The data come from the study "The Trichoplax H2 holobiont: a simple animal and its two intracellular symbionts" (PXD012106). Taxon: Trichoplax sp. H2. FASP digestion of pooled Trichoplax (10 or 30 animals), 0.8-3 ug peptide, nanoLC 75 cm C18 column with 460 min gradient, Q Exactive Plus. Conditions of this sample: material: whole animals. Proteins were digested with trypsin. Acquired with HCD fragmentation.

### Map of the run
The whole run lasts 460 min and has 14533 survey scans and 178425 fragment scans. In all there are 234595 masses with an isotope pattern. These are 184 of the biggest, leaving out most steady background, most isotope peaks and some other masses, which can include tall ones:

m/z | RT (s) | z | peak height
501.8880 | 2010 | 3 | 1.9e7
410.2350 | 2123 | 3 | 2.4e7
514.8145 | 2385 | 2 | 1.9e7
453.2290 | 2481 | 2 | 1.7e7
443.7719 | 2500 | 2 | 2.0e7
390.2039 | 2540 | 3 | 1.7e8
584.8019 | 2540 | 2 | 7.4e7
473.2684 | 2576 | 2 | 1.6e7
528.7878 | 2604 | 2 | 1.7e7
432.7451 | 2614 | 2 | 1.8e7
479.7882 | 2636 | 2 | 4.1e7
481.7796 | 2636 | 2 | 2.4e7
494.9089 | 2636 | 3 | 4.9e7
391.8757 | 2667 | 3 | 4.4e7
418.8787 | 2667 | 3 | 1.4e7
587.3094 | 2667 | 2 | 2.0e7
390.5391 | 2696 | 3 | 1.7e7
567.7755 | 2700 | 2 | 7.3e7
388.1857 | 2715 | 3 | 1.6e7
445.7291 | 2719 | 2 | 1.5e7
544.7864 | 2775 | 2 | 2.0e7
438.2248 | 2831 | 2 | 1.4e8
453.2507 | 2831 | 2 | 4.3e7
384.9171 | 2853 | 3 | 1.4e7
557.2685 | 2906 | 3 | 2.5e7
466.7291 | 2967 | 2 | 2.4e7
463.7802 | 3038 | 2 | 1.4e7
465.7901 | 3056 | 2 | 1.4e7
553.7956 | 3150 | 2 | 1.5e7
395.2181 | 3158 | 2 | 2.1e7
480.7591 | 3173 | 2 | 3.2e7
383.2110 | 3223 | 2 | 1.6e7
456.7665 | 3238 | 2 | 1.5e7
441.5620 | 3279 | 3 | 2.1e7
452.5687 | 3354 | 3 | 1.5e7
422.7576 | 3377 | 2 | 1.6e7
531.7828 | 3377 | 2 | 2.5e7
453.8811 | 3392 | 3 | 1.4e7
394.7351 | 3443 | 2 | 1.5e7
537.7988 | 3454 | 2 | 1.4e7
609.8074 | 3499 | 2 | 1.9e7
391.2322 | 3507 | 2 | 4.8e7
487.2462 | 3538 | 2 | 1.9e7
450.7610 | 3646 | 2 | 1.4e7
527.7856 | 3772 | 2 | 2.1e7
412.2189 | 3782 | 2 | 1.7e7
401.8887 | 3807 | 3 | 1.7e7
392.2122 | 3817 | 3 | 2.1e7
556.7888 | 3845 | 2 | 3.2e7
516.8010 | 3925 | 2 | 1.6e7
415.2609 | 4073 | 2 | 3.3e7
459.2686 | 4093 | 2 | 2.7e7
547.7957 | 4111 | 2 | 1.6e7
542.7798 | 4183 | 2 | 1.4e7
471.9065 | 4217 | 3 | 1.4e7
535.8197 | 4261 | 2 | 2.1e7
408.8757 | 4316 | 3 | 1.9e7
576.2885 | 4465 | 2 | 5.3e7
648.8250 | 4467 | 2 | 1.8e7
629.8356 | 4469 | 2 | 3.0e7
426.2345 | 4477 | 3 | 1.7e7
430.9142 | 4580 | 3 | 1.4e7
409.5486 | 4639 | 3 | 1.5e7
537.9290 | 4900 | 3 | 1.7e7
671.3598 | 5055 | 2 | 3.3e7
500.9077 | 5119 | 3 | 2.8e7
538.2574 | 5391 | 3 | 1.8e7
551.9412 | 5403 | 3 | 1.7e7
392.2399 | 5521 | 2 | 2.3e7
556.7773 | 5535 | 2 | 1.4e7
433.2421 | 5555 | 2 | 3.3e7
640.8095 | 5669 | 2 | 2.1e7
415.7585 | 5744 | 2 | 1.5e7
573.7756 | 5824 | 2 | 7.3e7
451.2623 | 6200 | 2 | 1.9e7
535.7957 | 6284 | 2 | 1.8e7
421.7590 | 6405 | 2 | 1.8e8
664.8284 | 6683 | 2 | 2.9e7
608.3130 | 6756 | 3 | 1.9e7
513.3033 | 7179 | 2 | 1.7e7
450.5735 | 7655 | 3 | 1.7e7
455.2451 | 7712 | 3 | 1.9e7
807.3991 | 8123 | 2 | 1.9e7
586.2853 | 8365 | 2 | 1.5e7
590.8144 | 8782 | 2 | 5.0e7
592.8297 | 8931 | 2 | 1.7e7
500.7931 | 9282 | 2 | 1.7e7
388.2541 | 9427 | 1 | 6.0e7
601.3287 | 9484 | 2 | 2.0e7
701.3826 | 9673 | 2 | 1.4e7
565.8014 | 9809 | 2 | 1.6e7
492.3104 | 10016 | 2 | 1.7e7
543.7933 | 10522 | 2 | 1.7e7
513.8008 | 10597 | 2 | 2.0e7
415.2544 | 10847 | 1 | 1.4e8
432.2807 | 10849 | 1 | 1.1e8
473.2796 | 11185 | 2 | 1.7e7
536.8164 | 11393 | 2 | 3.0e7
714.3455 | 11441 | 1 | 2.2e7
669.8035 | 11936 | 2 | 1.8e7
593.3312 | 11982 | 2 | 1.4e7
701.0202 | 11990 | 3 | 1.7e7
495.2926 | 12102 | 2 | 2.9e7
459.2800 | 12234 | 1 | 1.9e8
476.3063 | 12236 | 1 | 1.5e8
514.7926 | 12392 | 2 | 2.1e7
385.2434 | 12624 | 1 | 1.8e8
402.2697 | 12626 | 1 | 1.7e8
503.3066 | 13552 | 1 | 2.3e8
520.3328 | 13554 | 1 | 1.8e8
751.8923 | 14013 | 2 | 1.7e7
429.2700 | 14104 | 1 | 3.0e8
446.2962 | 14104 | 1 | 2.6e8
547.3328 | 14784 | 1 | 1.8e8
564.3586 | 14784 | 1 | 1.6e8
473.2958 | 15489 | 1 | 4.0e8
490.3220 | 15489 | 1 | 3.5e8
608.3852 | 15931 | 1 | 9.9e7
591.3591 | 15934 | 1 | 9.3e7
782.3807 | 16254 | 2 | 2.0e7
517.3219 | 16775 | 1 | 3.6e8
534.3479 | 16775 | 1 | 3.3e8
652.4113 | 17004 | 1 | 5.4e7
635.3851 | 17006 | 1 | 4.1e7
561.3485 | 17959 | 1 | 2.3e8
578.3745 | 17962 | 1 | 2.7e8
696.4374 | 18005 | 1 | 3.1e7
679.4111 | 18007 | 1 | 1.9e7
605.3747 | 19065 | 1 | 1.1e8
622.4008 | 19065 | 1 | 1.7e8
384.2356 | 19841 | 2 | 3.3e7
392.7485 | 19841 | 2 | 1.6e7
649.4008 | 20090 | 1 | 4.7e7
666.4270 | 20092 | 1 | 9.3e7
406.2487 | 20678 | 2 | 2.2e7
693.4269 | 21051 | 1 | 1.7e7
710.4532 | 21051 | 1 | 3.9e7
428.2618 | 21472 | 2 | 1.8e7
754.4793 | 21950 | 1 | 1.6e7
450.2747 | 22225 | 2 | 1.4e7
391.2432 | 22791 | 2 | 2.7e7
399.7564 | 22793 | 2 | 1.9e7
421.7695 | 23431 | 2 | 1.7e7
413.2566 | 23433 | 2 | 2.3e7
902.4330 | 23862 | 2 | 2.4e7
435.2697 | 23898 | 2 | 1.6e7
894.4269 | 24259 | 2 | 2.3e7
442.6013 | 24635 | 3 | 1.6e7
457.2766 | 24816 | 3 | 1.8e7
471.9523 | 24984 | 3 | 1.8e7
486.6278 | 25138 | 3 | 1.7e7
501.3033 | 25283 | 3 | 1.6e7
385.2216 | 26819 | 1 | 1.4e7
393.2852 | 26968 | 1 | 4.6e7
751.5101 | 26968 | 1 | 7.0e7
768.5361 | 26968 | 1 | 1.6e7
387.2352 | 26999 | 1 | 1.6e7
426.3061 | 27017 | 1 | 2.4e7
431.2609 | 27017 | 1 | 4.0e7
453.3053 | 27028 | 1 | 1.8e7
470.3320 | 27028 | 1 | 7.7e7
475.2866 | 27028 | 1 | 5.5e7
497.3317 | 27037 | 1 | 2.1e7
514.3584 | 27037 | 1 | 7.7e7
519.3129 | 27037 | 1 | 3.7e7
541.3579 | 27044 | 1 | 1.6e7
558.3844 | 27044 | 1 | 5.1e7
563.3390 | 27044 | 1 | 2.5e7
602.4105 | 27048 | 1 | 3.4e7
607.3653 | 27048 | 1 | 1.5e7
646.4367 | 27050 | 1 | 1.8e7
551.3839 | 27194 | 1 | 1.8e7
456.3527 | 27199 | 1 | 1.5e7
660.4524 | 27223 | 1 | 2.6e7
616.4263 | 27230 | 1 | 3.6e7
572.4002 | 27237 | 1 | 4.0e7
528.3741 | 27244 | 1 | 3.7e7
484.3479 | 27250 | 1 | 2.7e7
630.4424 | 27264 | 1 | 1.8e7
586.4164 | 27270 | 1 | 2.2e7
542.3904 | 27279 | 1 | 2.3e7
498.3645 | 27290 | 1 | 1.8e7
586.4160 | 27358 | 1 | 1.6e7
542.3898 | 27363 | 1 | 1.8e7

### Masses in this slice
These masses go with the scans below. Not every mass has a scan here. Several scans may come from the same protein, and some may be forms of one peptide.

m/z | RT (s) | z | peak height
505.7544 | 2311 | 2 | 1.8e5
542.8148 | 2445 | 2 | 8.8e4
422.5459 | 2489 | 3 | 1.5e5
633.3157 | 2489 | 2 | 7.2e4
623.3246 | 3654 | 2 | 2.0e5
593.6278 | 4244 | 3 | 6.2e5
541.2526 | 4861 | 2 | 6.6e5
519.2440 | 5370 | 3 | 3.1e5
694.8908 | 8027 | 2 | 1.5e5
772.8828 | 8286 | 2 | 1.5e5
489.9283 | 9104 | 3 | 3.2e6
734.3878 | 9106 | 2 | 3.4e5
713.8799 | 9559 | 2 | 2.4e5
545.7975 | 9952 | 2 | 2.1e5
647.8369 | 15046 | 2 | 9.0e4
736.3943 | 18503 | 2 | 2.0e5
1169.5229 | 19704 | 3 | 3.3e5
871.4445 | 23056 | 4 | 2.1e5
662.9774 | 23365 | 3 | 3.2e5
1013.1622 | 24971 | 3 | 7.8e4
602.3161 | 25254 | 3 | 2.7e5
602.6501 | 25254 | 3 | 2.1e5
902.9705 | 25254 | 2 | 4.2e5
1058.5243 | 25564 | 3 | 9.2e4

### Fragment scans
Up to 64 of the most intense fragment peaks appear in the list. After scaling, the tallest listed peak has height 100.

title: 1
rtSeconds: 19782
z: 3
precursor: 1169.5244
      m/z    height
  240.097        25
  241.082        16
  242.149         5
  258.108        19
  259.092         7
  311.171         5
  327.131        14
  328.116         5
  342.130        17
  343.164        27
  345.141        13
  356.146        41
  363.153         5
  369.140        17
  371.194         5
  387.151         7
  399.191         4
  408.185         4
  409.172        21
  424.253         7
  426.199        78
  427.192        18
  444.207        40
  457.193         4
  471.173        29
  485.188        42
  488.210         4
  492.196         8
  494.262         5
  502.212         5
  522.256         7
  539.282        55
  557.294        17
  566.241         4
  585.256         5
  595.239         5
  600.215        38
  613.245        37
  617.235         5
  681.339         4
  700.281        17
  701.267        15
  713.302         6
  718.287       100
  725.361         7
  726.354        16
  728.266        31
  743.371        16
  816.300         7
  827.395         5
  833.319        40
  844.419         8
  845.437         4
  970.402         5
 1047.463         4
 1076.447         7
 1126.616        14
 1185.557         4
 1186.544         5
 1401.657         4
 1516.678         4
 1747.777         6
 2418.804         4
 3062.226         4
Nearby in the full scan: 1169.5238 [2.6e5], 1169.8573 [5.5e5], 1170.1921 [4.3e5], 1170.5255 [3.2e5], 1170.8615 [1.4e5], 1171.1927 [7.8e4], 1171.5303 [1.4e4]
Matches:
  DNLTLWTSDLNSEDGKGESQLQEIDPEEEQS (0.90)
What each peak is: y3 at 363.153, y4 at 492.196, y6 at 718.287, y7 at 833.319, b3 at 343.164, b4 at 444.207, b5 at 557.294, b6 at 743.371, b7 at 844.419, y3-H2O at 345.141, y6-H2O at 700.281, y6-NH3 at 701.267, y7-NH3 at 816.300, b4-H2O at 426.199, b5-H2O at 539.282, b6-H2O at 725.361, b6-NH3 at 726.354, b7-NH3 at 827.395, internal-QE-H2O at 240.097, internal-EE-H2O at 241.082, internal-QL at 242.149, internal-QE at 258.108, internal-EE at 259.092, internal-DPE at 342.130, internal-PEE at 356.146, internal-EEQ-H2O at 369.140, internal-LQE at 371.194, internal-EEQ at 387.151, internal-DPEE at 471.173, internal-PEEE at 485.188, internal-PEEEQ at 613.245

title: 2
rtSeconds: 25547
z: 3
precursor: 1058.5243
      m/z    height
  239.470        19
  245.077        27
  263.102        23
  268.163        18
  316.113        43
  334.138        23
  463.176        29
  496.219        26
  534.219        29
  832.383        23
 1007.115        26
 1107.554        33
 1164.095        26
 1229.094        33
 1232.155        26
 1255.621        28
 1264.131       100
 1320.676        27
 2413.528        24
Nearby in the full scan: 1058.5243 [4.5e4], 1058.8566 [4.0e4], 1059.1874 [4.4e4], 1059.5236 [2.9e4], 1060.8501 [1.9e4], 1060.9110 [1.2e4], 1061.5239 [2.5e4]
Matches:
  AFDEAIAELDSLAEDSYKDSTLIM(ox)QLLR (0.60)
What each peak is: y19++ at 1107.554, y20++ at 1164.095, y22++ at 1264.131, y23++ at 1320.676, b3 at 334.138, b4 at 463.176, b5 at 534.219, y22-NH3++ at 1255.621, internal-DE at 245.077, internal-FD at 263.102, internal-DEA at 316.113

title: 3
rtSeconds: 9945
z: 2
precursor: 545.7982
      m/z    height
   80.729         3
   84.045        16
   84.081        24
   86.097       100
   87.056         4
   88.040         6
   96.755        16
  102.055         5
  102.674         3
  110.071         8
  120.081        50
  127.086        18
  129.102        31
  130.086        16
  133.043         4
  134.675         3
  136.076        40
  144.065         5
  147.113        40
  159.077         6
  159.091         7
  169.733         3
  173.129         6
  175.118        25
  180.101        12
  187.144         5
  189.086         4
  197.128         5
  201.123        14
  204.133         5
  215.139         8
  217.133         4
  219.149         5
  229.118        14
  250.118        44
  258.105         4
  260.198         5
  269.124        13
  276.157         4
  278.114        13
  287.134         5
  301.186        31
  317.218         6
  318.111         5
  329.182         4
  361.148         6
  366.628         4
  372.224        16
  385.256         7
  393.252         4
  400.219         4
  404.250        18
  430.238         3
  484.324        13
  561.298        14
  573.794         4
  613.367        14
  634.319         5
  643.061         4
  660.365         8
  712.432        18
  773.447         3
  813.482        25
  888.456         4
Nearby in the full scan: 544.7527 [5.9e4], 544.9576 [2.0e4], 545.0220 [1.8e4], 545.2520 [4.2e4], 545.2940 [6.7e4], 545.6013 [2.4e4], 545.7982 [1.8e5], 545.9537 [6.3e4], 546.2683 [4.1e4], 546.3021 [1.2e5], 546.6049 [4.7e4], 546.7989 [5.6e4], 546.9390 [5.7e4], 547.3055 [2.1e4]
Matches:
  NYTVEVPLR (0.99)
What each peak is: y1 at 175.118, y3 at 385.256, y4 at 484.324, y5 at 613.367, y6 at 712.432, y7 at 813.482, b2 at 278.114, b3-H2O at 361.148, a1 at 87.056, a2 at 250.118, immonium E-H2O at 84.045, immonium L/I at 86.097, immonium E at 102.055, immonium Y at 136.076

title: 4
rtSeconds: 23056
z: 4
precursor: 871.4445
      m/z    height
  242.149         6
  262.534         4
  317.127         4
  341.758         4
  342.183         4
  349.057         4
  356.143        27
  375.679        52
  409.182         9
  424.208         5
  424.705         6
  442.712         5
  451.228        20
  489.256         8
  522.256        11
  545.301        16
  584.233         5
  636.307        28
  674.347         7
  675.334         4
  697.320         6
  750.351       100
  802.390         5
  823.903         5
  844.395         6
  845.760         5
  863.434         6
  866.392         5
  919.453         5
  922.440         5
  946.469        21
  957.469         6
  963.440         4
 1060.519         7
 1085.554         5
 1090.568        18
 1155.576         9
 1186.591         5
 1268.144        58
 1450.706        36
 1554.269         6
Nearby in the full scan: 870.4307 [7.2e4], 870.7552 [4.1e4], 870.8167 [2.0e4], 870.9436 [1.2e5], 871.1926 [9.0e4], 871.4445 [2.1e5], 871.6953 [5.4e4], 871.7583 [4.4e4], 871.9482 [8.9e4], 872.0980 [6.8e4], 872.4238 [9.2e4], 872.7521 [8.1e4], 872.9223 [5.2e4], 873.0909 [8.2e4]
Matches:
  HAAELNNPVPEEPMIFLKPTSSYIQEGEAIR via the M+2 peak (0.90)
What each peak is: y5 at 545.301, y6 at 674.347, y7 at 802.390, y13 at 1450.706, y19++ at 1090.568, y22++ at 1268.144, y22+++ at 845.760, b4 at 409.182, b6 at 636.307, b7 at 750.351, b7++ at 375.679, b8++ at 424.208, b9 at 946.469, internal-IQ at 242.149, internal-PMI at 342.183, internal-PEE at 356.143, internal-PEEPM at 584.233, internal-PEEPMI at 697.320

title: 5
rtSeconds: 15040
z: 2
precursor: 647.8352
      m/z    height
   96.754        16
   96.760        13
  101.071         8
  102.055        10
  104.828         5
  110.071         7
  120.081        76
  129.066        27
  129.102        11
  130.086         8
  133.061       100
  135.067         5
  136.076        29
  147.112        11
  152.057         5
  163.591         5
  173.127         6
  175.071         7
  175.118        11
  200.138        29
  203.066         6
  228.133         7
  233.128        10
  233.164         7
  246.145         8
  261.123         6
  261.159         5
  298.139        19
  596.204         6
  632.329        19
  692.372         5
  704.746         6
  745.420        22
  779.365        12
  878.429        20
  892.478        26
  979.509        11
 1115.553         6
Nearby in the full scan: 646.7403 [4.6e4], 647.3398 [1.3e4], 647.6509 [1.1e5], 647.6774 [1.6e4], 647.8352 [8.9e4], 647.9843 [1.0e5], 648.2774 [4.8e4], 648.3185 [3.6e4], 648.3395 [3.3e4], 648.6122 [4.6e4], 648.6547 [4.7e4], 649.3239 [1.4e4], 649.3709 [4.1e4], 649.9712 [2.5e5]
Matches:
  DSLSFLSEQIR (0.99)
What each peak is: y1 at 175.118, y5 at 632.329, y6 at 745.420, y7 at 892.478, y8 at 979.509, b2 at 203.066, b3-H2O at 298.139, a2 at 175.071, immonium Q at 101.071, immonium E at 102.055, immonium F at 120.081

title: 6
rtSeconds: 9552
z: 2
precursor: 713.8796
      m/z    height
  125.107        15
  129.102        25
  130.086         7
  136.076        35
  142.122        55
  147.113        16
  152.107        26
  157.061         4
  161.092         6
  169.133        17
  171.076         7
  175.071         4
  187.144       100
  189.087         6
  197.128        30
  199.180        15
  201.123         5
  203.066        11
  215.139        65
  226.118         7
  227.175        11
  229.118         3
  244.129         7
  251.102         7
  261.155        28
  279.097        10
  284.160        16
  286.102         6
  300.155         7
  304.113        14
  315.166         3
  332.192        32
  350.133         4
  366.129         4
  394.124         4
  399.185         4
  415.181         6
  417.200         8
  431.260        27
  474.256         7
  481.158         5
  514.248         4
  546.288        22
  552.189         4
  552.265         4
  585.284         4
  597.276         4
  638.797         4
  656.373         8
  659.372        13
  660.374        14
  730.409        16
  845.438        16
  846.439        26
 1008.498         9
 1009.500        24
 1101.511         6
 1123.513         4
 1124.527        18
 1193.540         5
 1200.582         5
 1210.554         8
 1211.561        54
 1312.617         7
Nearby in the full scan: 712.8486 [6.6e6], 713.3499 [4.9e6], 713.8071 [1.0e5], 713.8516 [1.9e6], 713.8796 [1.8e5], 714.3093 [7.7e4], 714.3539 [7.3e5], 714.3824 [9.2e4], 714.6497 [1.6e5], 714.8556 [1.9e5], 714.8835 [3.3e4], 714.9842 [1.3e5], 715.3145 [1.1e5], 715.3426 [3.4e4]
Matches:
  LIVSDDQPAIEAR (0.65)
What each peak is: y6 at 656.373, y10 at 1101.511, y11 at 1200.582, b2 at 227.175, a2 at 199.180
Probably co-isolated: LTSDYDALDVANK, charge 2, m/z 712.85; its peaks: y1 at 147.113, b2 at 215.139, y2 at 261.155, y3 at 332.192, b4 at 417.200, y4 at 431.260, y5 at 546.288, y6 at 659.372, y7 at 730.409, y8 at 845.438, y9 at 1008.498, y11 at 1210.554

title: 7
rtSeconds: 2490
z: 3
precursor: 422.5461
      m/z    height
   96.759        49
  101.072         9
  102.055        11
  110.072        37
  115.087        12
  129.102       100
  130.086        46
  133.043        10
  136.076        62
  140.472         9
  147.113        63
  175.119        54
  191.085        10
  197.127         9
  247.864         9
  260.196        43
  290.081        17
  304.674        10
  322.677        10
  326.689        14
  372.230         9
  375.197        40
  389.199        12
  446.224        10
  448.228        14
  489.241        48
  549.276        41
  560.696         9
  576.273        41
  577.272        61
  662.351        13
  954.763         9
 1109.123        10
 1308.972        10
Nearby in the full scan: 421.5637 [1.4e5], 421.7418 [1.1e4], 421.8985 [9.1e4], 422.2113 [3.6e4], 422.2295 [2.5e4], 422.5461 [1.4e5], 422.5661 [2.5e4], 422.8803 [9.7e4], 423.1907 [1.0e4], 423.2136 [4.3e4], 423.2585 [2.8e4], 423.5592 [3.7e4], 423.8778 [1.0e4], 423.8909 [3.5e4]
Matches:
  YRQELSNAER (0.99)
What each peak is: y1 at 175.119, y3 at 375.197, y4 at 489.241, y5 at 576.273, b3 at 448.228, b4 at 577.272, b6++ at 389.199, b7++ at 446.224, a4 at 549.276, immonium Q at 101.072, immonium E at 102.055, immonium Y at 136.076

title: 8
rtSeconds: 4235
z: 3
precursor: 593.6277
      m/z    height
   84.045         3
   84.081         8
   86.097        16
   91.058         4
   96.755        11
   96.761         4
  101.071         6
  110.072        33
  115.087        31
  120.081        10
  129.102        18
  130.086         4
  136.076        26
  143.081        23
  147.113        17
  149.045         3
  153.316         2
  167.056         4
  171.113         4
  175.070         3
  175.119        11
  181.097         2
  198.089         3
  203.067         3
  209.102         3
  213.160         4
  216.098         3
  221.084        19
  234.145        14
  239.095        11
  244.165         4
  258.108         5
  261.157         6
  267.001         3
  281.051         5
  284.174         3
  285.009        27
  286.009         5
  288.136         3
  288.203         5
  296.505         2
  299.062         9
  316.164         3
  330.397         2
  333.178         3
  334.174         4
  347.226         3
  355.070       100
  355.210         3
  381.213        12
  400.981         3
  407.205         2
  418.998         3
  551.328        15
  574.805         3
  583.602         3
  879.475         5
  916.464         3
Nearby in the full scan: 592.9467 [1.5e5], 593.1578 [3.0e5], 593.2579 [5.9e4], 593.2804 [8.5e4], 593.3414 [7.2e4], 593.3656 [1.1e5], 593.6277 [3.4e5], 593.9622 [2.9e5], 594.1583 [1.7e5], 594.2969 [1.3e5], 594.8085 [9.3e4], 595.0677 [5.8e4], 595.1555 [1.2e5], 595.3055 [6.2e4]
Matches:
  AADSQTGPTAVNDPVAHK (0.90)
What each peak is: y1 at 147.113, y2 at 284.174, y3 at 355.210, y5 at 551.328, y8 at 879.475, y11++ at 574.805, b2 at 143.081, b3 at 258.108, y1-H2O at 129.102, y1-NH3 at 130.086, a2 at 115.087, immonium Q-NH3 at 84.045, immonium K-NH3 at 84.081, immonium Q at 101.071, immonium H at 110.072

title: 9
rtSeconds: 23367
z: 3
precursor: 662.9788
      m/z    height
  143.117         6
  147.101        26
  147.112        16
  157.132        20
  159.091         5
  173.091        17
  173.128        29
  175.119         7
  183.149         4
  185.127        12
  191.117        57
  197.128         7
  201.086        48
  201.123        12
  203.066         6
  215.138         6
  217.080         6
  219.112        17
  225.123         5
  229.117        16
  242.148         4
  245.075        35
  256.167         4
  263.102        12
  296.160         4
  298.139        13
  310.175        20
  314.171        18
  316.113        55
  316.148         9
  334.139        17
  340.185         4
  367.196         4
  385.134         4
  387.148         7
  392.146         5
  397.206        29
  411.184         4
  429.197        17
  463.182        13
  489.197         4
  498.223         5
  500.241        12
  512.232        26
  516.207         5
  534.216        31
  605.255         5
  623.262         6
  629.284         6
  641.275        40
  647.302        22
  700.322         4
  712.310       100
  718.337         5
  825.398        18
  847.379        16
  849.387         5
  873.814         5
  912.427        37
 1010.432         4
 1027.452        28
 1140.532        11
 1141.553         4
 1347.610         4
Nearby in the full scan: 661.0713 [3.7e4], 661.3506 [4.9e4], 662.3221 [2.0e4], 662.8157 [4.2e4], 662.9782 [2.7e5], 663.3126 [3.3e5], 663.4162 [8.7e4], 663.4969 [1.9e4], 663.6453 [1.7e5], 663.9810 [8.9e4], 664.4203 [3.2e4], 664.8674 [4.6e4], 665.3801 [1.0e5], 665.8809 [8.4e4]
Matches:
  AFDEAIAELDSLAEDSYK (0.99)
What each peak is: y1 at 147.112, y2 at 310.175, y3 at 397.206, y4 at 512.232, y5 at 641.275, y6 at 712.310, y7 at 825.398, y8 at 912.427, y9 at 1027.452, y10 at 1140.532, b2 at 219.112, b3 at 334.139, b4 at 463.182, b5 at 534.216, b6 at 647.302, b7 at 718.337, b8 at 847.379, y5-H2O at 623.262, y9-NH3 at 1010.432, b5-H2O at 516.207, b6-H2O at 629.284, b7-H2O at 700.322, a2 at 191.117, internal-AI-CO at 157.132, internal-EA-CO at 173.091, internal-SL-CO at 173.128, internal-AI at 185.127, internal-EA at 201.086, internal-SL at 201.123, internal-DS at 203.066, internal-DE-CO at 217.080, internal-LD at 229.117, internal-DE at 245.075, internal-FD at 263.102, internal-EAI-H2O at 296.160, internal-LDS-H2O at 298.139, internal-EAI at 314.171, internal-DEA at 316.113, internal-LDS at 316.148, internal-FDE at 392.146, internal-DEAI at 429.197

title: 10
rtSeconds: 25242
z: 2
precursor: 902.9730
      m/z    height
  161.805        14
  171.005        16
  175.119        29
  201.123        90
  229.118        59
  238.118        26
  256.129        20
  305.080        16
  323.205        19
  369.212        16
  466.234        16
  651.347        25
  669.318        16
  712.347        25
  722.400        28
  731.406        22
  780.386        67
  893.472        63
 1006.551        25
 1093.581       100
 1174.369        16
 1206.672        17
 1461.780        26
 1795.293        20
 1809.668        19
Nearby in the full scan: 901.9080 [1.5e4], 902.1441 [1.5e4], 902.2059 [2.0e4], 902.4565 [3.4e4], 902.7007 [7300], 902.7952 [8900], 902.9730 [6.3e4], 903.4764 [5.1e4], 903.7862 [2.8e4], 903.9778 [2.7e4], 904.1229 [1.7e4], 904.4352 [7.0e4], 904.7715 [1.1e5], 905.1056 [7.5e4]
Matches:
  DLDPGTISLIEEFLSR (0.99)
What each peak is: y1 at 175.119, y5 at 651.347, y6 at 780.386, y7 at 893.472, y8 at 1006.551, y9 at 1093.581, y10 at 1206.672, y13 at 1461.780, y13++ at 731.406, b2 at 229.118, b7 at 712.347, y13-H2O++ at 722.400, a2 at 201.123, internal-PGT-H2O at 238.118, internal-PGT at 256.129, internal-PGTI at 369.212

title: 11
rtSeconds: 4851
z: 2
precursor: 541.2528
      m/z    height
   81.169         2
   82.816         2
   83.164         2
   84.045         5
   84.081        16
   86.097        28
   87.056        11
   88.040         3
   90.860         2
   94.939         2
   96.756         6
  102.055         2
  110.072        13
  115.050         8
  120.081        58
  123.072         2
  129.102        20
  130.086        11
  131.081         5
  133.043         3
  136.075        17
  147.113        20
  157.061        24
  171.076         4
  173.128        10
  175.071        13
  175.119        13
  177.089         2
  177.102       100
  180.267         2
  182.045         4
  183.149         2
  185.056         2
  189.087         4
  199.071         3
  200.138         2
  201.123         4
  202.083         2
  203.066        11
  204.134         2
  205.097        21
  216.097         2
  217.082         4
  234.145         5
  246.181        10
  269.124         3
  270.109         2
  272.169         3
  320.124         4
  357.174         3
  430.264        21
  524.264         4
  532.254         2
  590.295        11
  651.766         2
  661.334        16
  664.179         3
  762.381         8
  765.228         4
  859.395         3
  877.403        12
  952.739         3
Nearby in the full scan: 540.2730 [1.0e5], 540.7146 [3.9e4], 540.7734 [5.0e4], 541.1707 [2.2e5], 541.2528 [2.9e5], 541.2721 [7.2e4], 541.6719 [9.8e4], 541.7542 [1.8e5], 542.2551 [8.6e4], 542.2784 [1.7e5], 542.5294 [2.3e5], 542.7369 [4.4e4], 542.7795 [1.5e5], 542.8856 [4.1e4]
Matches:
  GFDTAC(cam)PVSK (0.99)
What each peak is: y1 at 147.113, y2 at 234.145, y4 at 430.264, y5 at 590.295, y6 at 661.334, y7 at 762.381, y8 at 877.403, b2 at 205.097, b3 at 320.124, y1-H2O at 129.102, y1-NH3 at 130.086, y8-H2O at 859.395, a2 at 177.102, internal-DT-CO at 189.087, internal-DT-H2O at 199.071, internal-DT at 217.082, immonium K-NH3 at 84.081, immonium D at 88.040, immonium F at 120.081, immonium C(cam) at 133.043

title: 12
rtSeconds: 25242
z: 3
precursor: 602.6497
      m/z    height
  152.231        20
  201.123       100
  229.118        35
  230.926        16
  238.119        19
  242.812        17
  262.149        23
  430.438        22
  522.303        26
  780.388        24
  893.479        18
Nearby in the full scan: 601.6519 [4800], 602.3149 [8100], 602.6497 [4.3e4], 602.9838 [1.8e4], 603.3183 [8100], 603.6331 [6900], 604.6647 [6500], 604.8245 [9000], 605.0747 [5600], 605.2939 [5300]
Matches:
  DLDPGTISLIEEFLSR via the M+1 peak (0.90)
What each peak is: y2 at 262.149, y4 at 522.303, y6 at 780.388, y7 at 893.479, b2 at 229.118, a2 at 201.123

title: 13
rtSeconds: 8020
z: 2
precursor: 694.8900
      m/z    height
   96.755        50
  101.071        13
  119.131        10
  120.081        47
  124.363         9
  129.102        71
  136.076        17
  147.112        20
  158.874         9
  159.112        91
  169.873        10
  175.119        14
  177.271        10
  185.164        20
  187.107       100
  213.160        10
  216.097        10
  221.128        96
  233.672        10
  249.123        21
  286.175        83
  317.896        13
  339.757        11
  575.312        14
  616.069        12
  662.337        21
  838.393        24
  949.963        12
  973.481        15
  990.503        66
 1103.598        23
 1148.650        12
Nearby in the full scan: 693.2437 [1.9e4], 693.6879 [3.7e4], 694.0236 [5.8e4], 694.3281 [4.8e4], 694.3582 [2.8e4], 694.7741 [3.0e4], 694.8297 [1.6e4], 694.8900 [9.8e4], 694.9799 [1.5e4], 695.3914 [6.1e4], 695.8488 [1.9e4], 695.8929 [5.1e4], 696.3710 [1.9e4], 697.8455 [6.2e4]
Matches:
  SVVINTLSQAQTK (0.99)
What each peak is: y1 at 147.112, y5 at 575.312, y6 at 662.337, y9 at 990.503, y10 at 1103.598, b2 at 187.107, b3 at 286.175, y1-H2O at 129.102, y9-NH3 at 973.481, a2 at 159.112, internal-VI-CO at 185.164, internal-VI at 213.160, internal-NT at 216.097, immonium Q at 101.071

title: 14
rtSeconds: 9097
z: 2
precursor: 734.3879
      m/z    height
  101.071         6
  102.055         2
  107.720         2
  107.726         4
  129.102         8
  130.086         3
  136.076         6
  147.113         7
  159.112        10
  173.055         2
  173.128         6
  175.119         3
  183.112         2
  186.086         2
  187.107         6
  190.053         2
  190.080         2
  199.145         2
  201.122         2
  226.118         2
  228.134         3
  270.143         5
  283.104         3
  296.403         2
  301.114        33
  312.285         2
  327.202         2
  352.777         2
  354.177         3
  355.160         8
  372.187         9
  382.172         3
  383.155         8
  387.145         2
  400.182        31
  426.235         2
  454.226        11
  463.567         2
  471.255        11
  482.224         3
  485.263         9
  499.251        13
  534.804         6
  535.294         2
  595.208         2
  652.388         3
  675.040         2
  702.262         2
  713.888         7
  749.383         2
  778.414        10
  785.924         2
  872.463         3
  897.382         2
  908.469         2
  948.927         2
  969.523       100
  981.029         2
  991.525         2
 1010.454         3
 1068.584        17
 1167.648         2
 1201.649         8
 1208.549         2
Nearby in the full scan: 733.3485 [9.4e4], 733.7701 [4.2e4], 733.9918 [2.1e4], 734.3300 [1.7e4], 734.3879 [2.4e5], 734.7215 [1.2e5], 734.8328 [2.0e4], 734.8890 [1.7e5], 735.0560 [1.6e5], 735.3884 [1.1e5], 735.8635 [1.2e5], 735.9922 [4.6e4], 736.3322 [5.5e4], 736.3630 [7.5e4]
Matches:
  ELQQPPDTLDALK (0.85)
What each peak is: y1 at 147.113, y8 at 872.463, y9 at 969.523, y9++ at 485.263, b4 at 499.251, y1-H2O at 129.102, y1-NH3 at 130.086, b4-NH3 at 482.224, a1 at 102.055, a4 at 471.255, internal-QQP at 354.177, immonium Q at 101.071

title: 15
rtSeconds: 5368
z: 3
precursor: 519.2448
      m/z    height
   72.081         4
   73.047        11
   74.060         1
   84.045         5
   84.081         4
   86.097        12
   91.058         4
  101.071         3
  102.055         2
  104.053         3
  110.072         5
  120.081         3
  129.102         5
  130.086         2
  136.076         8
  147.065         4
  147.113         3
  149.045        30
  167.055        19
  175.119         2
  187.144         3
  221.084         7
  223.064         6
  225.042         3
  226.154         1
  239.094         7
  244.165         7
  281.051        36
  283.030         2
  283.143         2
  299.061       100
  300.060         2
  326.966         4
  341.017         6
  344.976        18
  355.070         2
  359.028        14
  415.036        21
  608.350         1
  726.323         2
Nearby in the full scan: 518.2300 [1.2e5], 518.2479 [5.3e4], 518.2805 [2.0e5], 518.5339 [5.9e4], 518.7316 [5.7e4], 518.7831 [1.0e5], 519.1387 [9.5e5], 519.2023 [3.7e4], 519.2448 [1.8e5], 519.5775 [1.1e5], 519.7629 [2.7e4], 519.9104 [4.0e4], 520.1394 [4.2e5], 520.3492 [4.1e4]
Matches:
  QDGNTSDMVHNIPK (0.60)
What each peak is: y1 at 147.113, y1++ at 74.060, y2 at 244.165, y5 at 608.350, y1-H2O at 129.102, y1-NH3 at 130.086, y2-H2O at 226.154, a1 at 101.071, immonium V at 72.081, immonium Q-NH3 at 84.045, immonium K-NH3 at 84.081, immonium L/I at 86.097, immonium M at 104.053, immonium H at 110.072

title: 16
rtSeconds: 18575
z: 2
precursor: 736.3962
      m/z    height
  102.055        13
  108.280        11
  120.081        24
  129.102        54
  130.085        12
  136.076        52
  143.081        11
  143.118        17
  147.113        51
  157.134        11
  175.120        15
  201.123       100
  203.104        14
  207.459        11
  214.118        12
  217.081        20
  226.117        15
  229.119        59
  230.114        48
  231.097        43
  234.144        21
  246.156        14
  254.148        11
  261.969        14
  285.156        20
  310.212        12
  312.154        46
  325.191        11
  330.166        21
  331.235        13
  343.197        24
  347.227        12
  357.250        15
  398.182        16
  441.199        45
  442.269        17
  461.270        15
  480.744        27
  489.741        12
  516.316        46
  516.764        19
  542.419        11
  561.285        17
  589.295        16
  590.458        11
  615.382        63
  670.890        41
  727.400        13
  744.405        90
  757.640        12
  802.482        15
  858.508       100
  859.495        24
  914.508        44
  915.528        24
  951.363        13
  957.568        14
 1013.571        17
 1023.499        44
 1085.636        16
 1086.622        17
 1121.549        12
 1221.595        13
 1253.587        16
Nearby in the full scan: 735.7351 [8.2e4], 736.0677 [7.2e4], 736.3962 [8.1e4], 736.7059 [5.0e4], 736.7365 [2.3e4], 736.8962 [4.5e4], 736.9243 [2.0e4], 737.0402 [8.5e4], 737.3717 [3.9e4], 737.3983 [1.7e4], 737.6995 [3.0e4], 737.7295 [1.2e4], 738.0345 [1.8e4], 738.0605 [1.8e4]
Matches:
  DLTEVGLPWNISK (0.99)
What each peak is: y1 at 147.113, y2 at 234.144, y3 at 347.227, y4 at 461.270, y6 at 744.405, y8 at 914.508, y9 at 1013.571, b2 at 229.119, b3 at 330.166, y1-H2O at 129.102, y1-NH3 at 130.085, b3-H2O at 312.154, b4-H2O at 441.199, b11-NH3 at 1221.595, a2 at 201.123, internal-PWN at 398.182, immonium E at 102.055

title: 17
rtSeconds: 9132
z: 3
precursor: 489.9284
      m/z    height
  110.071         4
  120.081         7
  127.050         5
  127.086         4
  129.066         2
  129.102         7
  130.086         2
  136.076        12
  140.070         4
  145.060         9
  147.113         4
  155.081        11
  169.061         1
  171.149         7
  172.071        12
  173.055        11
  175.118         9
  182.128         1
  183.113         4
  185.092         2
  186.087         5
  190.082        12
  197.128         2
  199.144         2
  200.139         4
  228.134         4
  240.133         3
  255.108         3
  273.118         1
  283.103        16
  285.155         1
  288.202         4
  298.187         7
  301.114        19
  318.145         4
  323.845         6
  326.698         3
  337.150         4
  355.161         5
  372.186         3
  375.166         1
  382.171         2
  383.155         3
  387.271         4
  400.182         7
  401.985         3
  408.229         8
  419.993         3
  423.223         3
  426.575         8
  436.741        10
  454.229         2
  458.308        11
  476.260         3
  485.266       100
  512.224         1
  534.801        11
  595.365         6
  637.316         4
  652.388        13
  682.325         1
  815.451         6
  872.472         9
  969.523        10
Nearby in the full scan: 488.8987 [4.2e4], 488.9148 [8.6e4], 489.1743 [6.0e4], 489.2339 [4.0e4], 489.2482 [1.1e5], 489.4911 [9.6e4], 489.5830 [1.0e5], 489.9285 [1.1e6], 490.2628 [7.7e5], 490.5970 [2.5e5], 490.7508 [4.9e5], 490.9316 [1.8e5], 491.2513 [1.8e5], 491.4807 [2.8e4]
Same neutral mass as scan 14, at another charge. Recurring here: that scan's y1, y8, y9 and y9++.
Matches:
  ELQQPPDTLDALK (0.85)
What each peak is: y1 at 147.113, y8 at 872.472, y8++ at 436.741, y9 at 969.523, y9++ at 485.266, y1-H2O at 129.102, y1-NH3 at 130.086, y9-H2O++ at 476.260

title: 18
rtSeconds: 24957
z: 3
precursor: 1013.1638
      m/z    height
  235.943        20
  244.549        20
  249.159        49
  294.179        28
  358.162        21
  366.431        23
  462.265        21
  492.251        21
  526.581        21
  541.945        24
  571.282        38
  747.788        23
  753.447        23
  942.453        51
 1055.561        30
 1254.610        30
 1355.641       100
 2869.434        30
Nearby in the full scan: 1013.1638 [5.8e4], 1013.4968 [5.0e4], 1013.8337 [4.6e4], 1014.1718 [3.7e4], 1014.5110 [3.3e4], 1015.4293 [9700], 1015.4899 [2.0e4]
Matches:
  LYEDLESYQIVQSIGNEILEEYNFK via the M+1 peak (0.90)
What each peak is: y2 at 294.179, y4 at 571.282, y7 at 942.453, y11 at 1355.641, a2 at 249.159, internal-EDL at 358.162

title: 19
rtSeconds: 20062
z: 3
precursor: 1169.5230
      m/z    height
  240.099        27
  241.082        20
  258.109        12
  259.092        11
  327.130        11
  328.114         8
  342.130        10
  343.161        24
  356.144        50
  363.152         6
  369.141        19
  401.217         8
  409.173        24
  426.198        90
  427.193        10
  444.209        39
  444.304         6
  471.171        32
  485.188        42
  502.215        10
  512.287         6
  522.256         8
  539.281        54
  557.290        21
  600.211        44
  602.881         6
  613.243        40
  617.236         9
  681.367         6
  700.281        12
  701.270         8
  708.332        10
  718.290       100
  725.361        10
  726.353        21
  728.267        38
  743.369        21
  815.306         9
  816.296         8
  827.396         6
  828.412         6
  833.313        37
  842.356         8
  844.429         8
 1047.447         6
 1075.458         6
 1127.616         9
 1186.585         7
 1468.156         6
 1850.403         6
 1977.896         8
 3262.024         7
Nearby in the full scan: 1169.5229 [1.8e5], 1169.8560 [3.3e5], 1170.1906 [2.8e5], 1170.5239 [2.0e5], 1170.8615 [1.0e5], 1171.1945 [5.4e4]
The same precursor as scan 1, but 5 min later. The peaks in common include scan 1's b3, b4, b5, b6, b7, y3, y6 and y7.
Matches:
  DNLTLWTSDLNSEDGKGESQLQEIDPEEEQS (0.90)
What each peak is: y3 at 363.152, y6 at 718.290, y7 at 833.313, y9 at 1075.458, b3 at 343.161, b4 at 444.209, b5 at 557.290, b6 at 743.369, b7 at 844.429, y6-H2O at 700.281, y6-NH3 at 701.270, y7-H2O at 815.306, y7-NH3 at 816.296, b4-H2O at 426.198, b5-H2O at 539.281, b6-H2O at 725.361, b6-NH3 at 726.353, b7-NH3 at 827.396, internal-QE-H2O at 240.099, internal-EE-H2O at 241.082, internal-QE at 258.109, internal-EE at 259.092, internal-DPE at 342.130, internal-PEE at 356.144, internal-TLW at 401.217, internal-DPEE at 471.171, internal-PEEE at 485.188, internal-PEEEQ at 613.243

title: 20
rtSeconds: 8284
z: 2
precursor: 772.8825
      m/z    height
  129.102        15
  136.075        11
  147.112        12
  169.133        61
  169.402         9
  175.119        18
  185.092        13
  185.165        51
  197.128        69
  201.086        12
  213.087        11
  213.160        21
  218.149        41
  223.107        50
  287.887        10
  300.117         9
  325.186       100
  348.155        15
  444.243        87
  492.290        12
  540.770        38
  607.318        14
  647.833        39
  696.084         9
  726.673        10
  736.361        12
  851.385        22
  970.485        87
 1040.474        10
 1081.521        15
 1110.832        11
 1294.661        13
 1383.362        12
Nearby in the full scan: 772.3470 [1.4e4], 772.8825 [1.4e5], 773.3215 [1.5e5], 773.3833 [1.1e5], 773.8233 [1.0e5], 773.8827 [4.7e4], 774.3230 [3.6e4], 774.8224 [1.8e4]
Matches:
  SYPVQPDNSLPEAK (0.90)
What each peak is: y1 at 147.112, y2 at 218.149, y4 at 444.243, y9 at 970.485, y12 at 1294.661, y12++ at 647.833, b3 at 348.155, y1-H2O at 129.102, y10-NH3 at 1081.521, y10-H2O++ at 540.770, a2 at 223.107, internal-PV-CO at 169.133, internal-PD-CO at 185.092, internal-PV at 197.128, internal-EA at 201.086, internal-PD at 213.087, internal-PVQ at 325.186, immonium Y at 136.075
Probably co-isolated: ETSETM(ox)DEDGFLR, charge 2, m/z 773.32; its peaks: y1 at 175.119, y4 at 492.290, y5 at 607.318, y6 at 736.361, y7 at 851.385

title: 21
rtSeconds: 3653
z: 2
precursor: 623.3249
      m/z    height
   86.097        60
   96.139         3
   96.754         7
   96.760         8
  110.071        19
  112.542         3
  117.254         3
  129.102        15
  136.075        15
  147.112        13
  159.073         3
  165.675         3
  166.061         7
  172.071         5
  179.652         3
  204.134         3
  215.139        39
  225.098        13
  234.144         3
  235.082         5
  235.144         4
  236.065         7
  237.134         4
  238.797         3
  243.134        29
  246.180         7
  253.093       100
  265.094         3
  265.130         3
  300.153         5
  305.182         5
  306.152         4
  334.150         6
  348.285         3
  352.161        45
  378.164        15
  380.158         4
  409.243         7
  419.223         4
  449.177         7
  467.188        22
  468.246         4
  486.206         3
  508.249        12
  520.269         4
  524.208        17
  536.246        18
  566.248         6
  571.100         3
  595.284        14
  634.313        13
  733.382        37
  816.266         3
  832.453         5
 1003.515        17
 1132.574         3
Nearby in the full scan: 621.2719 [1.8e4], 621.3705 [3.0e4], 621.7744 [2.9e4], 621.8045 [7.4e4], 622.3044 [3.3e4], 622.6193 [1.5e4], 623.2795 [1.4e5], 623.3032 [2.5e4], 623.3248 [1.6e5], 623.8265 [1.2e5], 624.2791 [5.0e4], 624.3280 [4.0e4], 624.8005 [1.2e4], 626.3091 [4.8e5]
Matches:
  IEGNVVNTNTGK (0.99)
What each peak is: y1 at 147.112, y2 at 204.134, y3 at 305.182, y4 at 419.223, y5 at 520.269, y6 at 634.313, y7 at 733.382, y8 at 832.453, y10 at 1003.515, b2 at 243.134, b3 at 300.153, y1-H2O at 129.102, a2 at 215.139, immonium L/I at 86.097

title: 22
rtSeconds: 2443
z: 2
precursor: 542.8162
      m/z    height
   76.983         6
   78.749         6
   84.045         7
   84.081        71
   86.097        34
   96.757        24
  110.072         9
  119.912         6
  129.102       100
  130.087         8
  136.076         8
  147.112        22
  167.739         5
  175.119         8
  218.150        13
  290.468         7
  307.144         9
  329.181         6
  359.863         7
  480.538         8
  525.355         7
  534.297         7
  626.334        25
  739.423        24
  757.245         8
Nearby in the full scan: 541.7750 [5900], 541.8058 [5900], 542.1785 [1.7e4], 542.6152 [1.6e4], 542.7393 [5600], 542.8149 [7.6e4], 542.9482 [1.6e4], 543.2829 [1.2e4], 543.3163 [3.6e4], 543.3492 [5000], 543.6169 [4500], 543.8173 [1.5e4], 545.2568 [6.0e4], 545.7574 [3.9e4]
Matches: no confident match

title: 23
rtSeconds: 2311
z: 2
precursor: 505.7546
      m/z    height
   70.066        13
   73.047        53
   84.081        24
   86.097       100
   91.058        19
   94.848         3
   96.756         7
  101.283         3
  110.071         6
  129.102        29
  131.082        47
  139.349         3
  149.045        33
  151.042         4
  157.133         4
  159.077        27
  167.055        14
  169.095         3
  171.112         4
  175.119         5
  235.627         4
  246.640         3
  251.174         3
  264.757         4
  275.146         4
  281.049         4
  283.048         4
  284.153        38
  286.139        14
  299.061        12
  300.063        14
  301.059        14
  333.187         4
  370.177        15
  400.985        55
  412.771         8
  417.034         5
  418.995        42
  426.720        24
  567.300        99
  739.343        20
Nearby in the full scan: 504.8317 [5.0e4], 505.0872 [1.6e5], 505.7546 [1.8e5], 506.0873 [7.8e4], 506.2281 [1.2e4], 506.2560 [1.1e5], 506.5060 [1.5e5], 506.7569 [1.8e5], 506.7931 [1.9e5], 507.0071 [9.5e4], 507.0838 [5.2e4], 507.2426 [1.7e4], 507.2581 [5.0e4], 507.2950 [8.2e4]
Matches:
  SALGDPHSAR (0.99)
What each peak is: y1 at 175.119, y3 at 333.187, y5 at 567.300, y5++ at 284.153, y7 at 739.343, y7++ at 370.177, y8++ at 426.720, b2 at 159.077, y5-H2O++ at 275.146, a2 at 131.082, internal-LG at 171.112, internal-LGD at 286.139, immonium P at 70.066, immonium L/I at 86.097, immonium H at 110.071

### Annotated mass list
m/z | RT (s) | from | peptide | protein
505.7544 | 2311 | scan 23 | SALGDPHSAR | Oxaloacetate tautomerase FAHD1, mitochondrial (B3SB72)
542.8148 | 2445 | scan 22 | not assigned | -
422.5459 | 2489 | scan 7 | YRQELSNAER | Dynein heavy chain 10, axonemal (B3S4F7)
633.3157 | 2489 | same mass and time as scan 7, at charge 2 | YRQELSNAER | Dynein heavy chain 10, axonemal (B3S4F7)
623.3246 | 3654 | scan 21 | IEGNVVNTNTGK | Dynein heavy chain 10, axonemal (B3S4F7)
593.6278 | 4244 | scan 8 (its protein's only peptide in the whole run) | AADSQTGPTAVNDPVAHK | Ribosomal protein S7 (B3RPQ0) (rests on one peptide)
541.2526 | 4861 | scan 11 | GFDTAC(cam)PVSK | Oxaloacetate tautomerase FAHD1, mitochondrial (B3SB72)
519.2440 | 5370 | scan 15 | QDGNTSDMVHNIPK (uncertain) | Oxaloacetate tautomerase FAHD1, mitochondrial (B3SB72), if the peptide is right
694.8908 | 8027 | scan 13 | SVVINTLSQAQTK | Dynein heavy chain 10, axonemal (B3S4F7)
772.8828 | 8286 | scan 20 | SYPVQPDNSLPEAK | Dynein heavy chain 10, axonemal (B3S4F7)
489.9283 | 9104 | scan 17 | ELQQPPDTLDALK | Dynein heavy chain 10, axonemal (B3S4F7)
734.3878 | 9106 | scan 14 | ELQQPPDTLDALK | Dynein heavy chain 10, axonemal (B3S4F7)
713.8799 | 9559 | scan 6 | LIVSDDQPAIEAR (uncertain) | Cytoplasmic FMR1-interacting protein (B3S9J3), if the peptide is right
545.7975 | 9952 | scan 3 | NYTVEVPLR | Cytoplasmic FMR1-interacting protein (B3S9J3)
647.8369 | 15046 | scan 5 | DSLSFLSEQIR | Cytoplasmic FMR1-interacting protein (B3S9J3)
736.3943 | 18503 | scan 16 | DLTEVGLPWNISK | Oxaloacetate tautomerase FAHD1, mitochondrial (B3SB72)
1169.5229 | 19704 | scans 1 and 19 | DNLTLWTSDLNSEDGKGESQLQEIDPEEEQS | 14-3-3 protein epsilon (B3S6H3)
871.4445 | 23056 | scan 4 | HAAELNNPVPEEPMIFLKPTSSYIQEGEAIR via the M+2 peak | Oxaloacetate tautomerase FAHD1, mitochondrial (B3SB72)
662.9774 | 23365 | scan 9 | AFDEAIAELDSLAEDSYK | 14-3-3 protein epsilon (B3S6H3)
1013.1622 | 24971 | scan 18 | LYEDLESYQIVQSIGNEILEEYNFK via the M+1 peak | Dynein heavy chain 10, axonemal (B3S4F7)
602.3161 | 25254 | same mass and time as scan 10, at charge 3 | DLDPGTISLIEEFLSR | Cytoplasmic FMR1-interacting protein (B3S9J3)
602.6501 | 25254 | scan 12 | DLDPGTISLIEEFLSR via the M+1 peak | Cytoplasmic FMR1-interacting protein (B3S9J3)
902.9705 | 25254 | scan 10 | DLDPGTISLIEEFLSR | Cytoplasmic FMR1-interacting protein (B3S9J3)
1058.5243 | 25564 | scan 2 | AFDEAIAELDSLAEDSYKDSTLIM(ox)QLLR (uncertain) | 14-3-3 protein epsilon (B3S6H3), if the peptide is right

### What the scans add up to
- Scans 1, 9 and 19: 2 peptides of 14-3-3 protein epsilon (TRIADDRAFT_63383, B3S6H3, Trichoplax adhaerens). These scans cover residues 198-215 and 226-256 of its 256 residues. Scan 2 may belong here too.
- Scans 3, 5, 10 and 12: 3 peptides of Cytoplasmic FMR1-interacting protein (TRIADDRAFT_31791, B3S9J3, Trichoplax adhaerens). These scans cover residues 536-544, 578-593 and 1071-1081 of its 1241 residues. Scan 6 may belong here too.
- Scans 4, 11, 16 and 23: 4 peptides of Oxaloacetate tautomerase FAHD1, mitochondrial (TRIADDRAFT_51068, B3SB72, Trichoplax adhaerens). These scans cover residues 21-51, 98-120 and 125-134 of its 207 residues. Scan 15 may belong here too.
- Scans 7, 13, 14, 17, 18, 20 and 21: 6 peptides of Dynein heavy chain 10, axonemal (TRIADDRAFT_50643, B3S4F7, Trichoplax adhaerens). These scans cover residues 597-610, 641-652, 894-906, 1033-1042, 1921-1933 and 2532-2556 of its 4261 residues.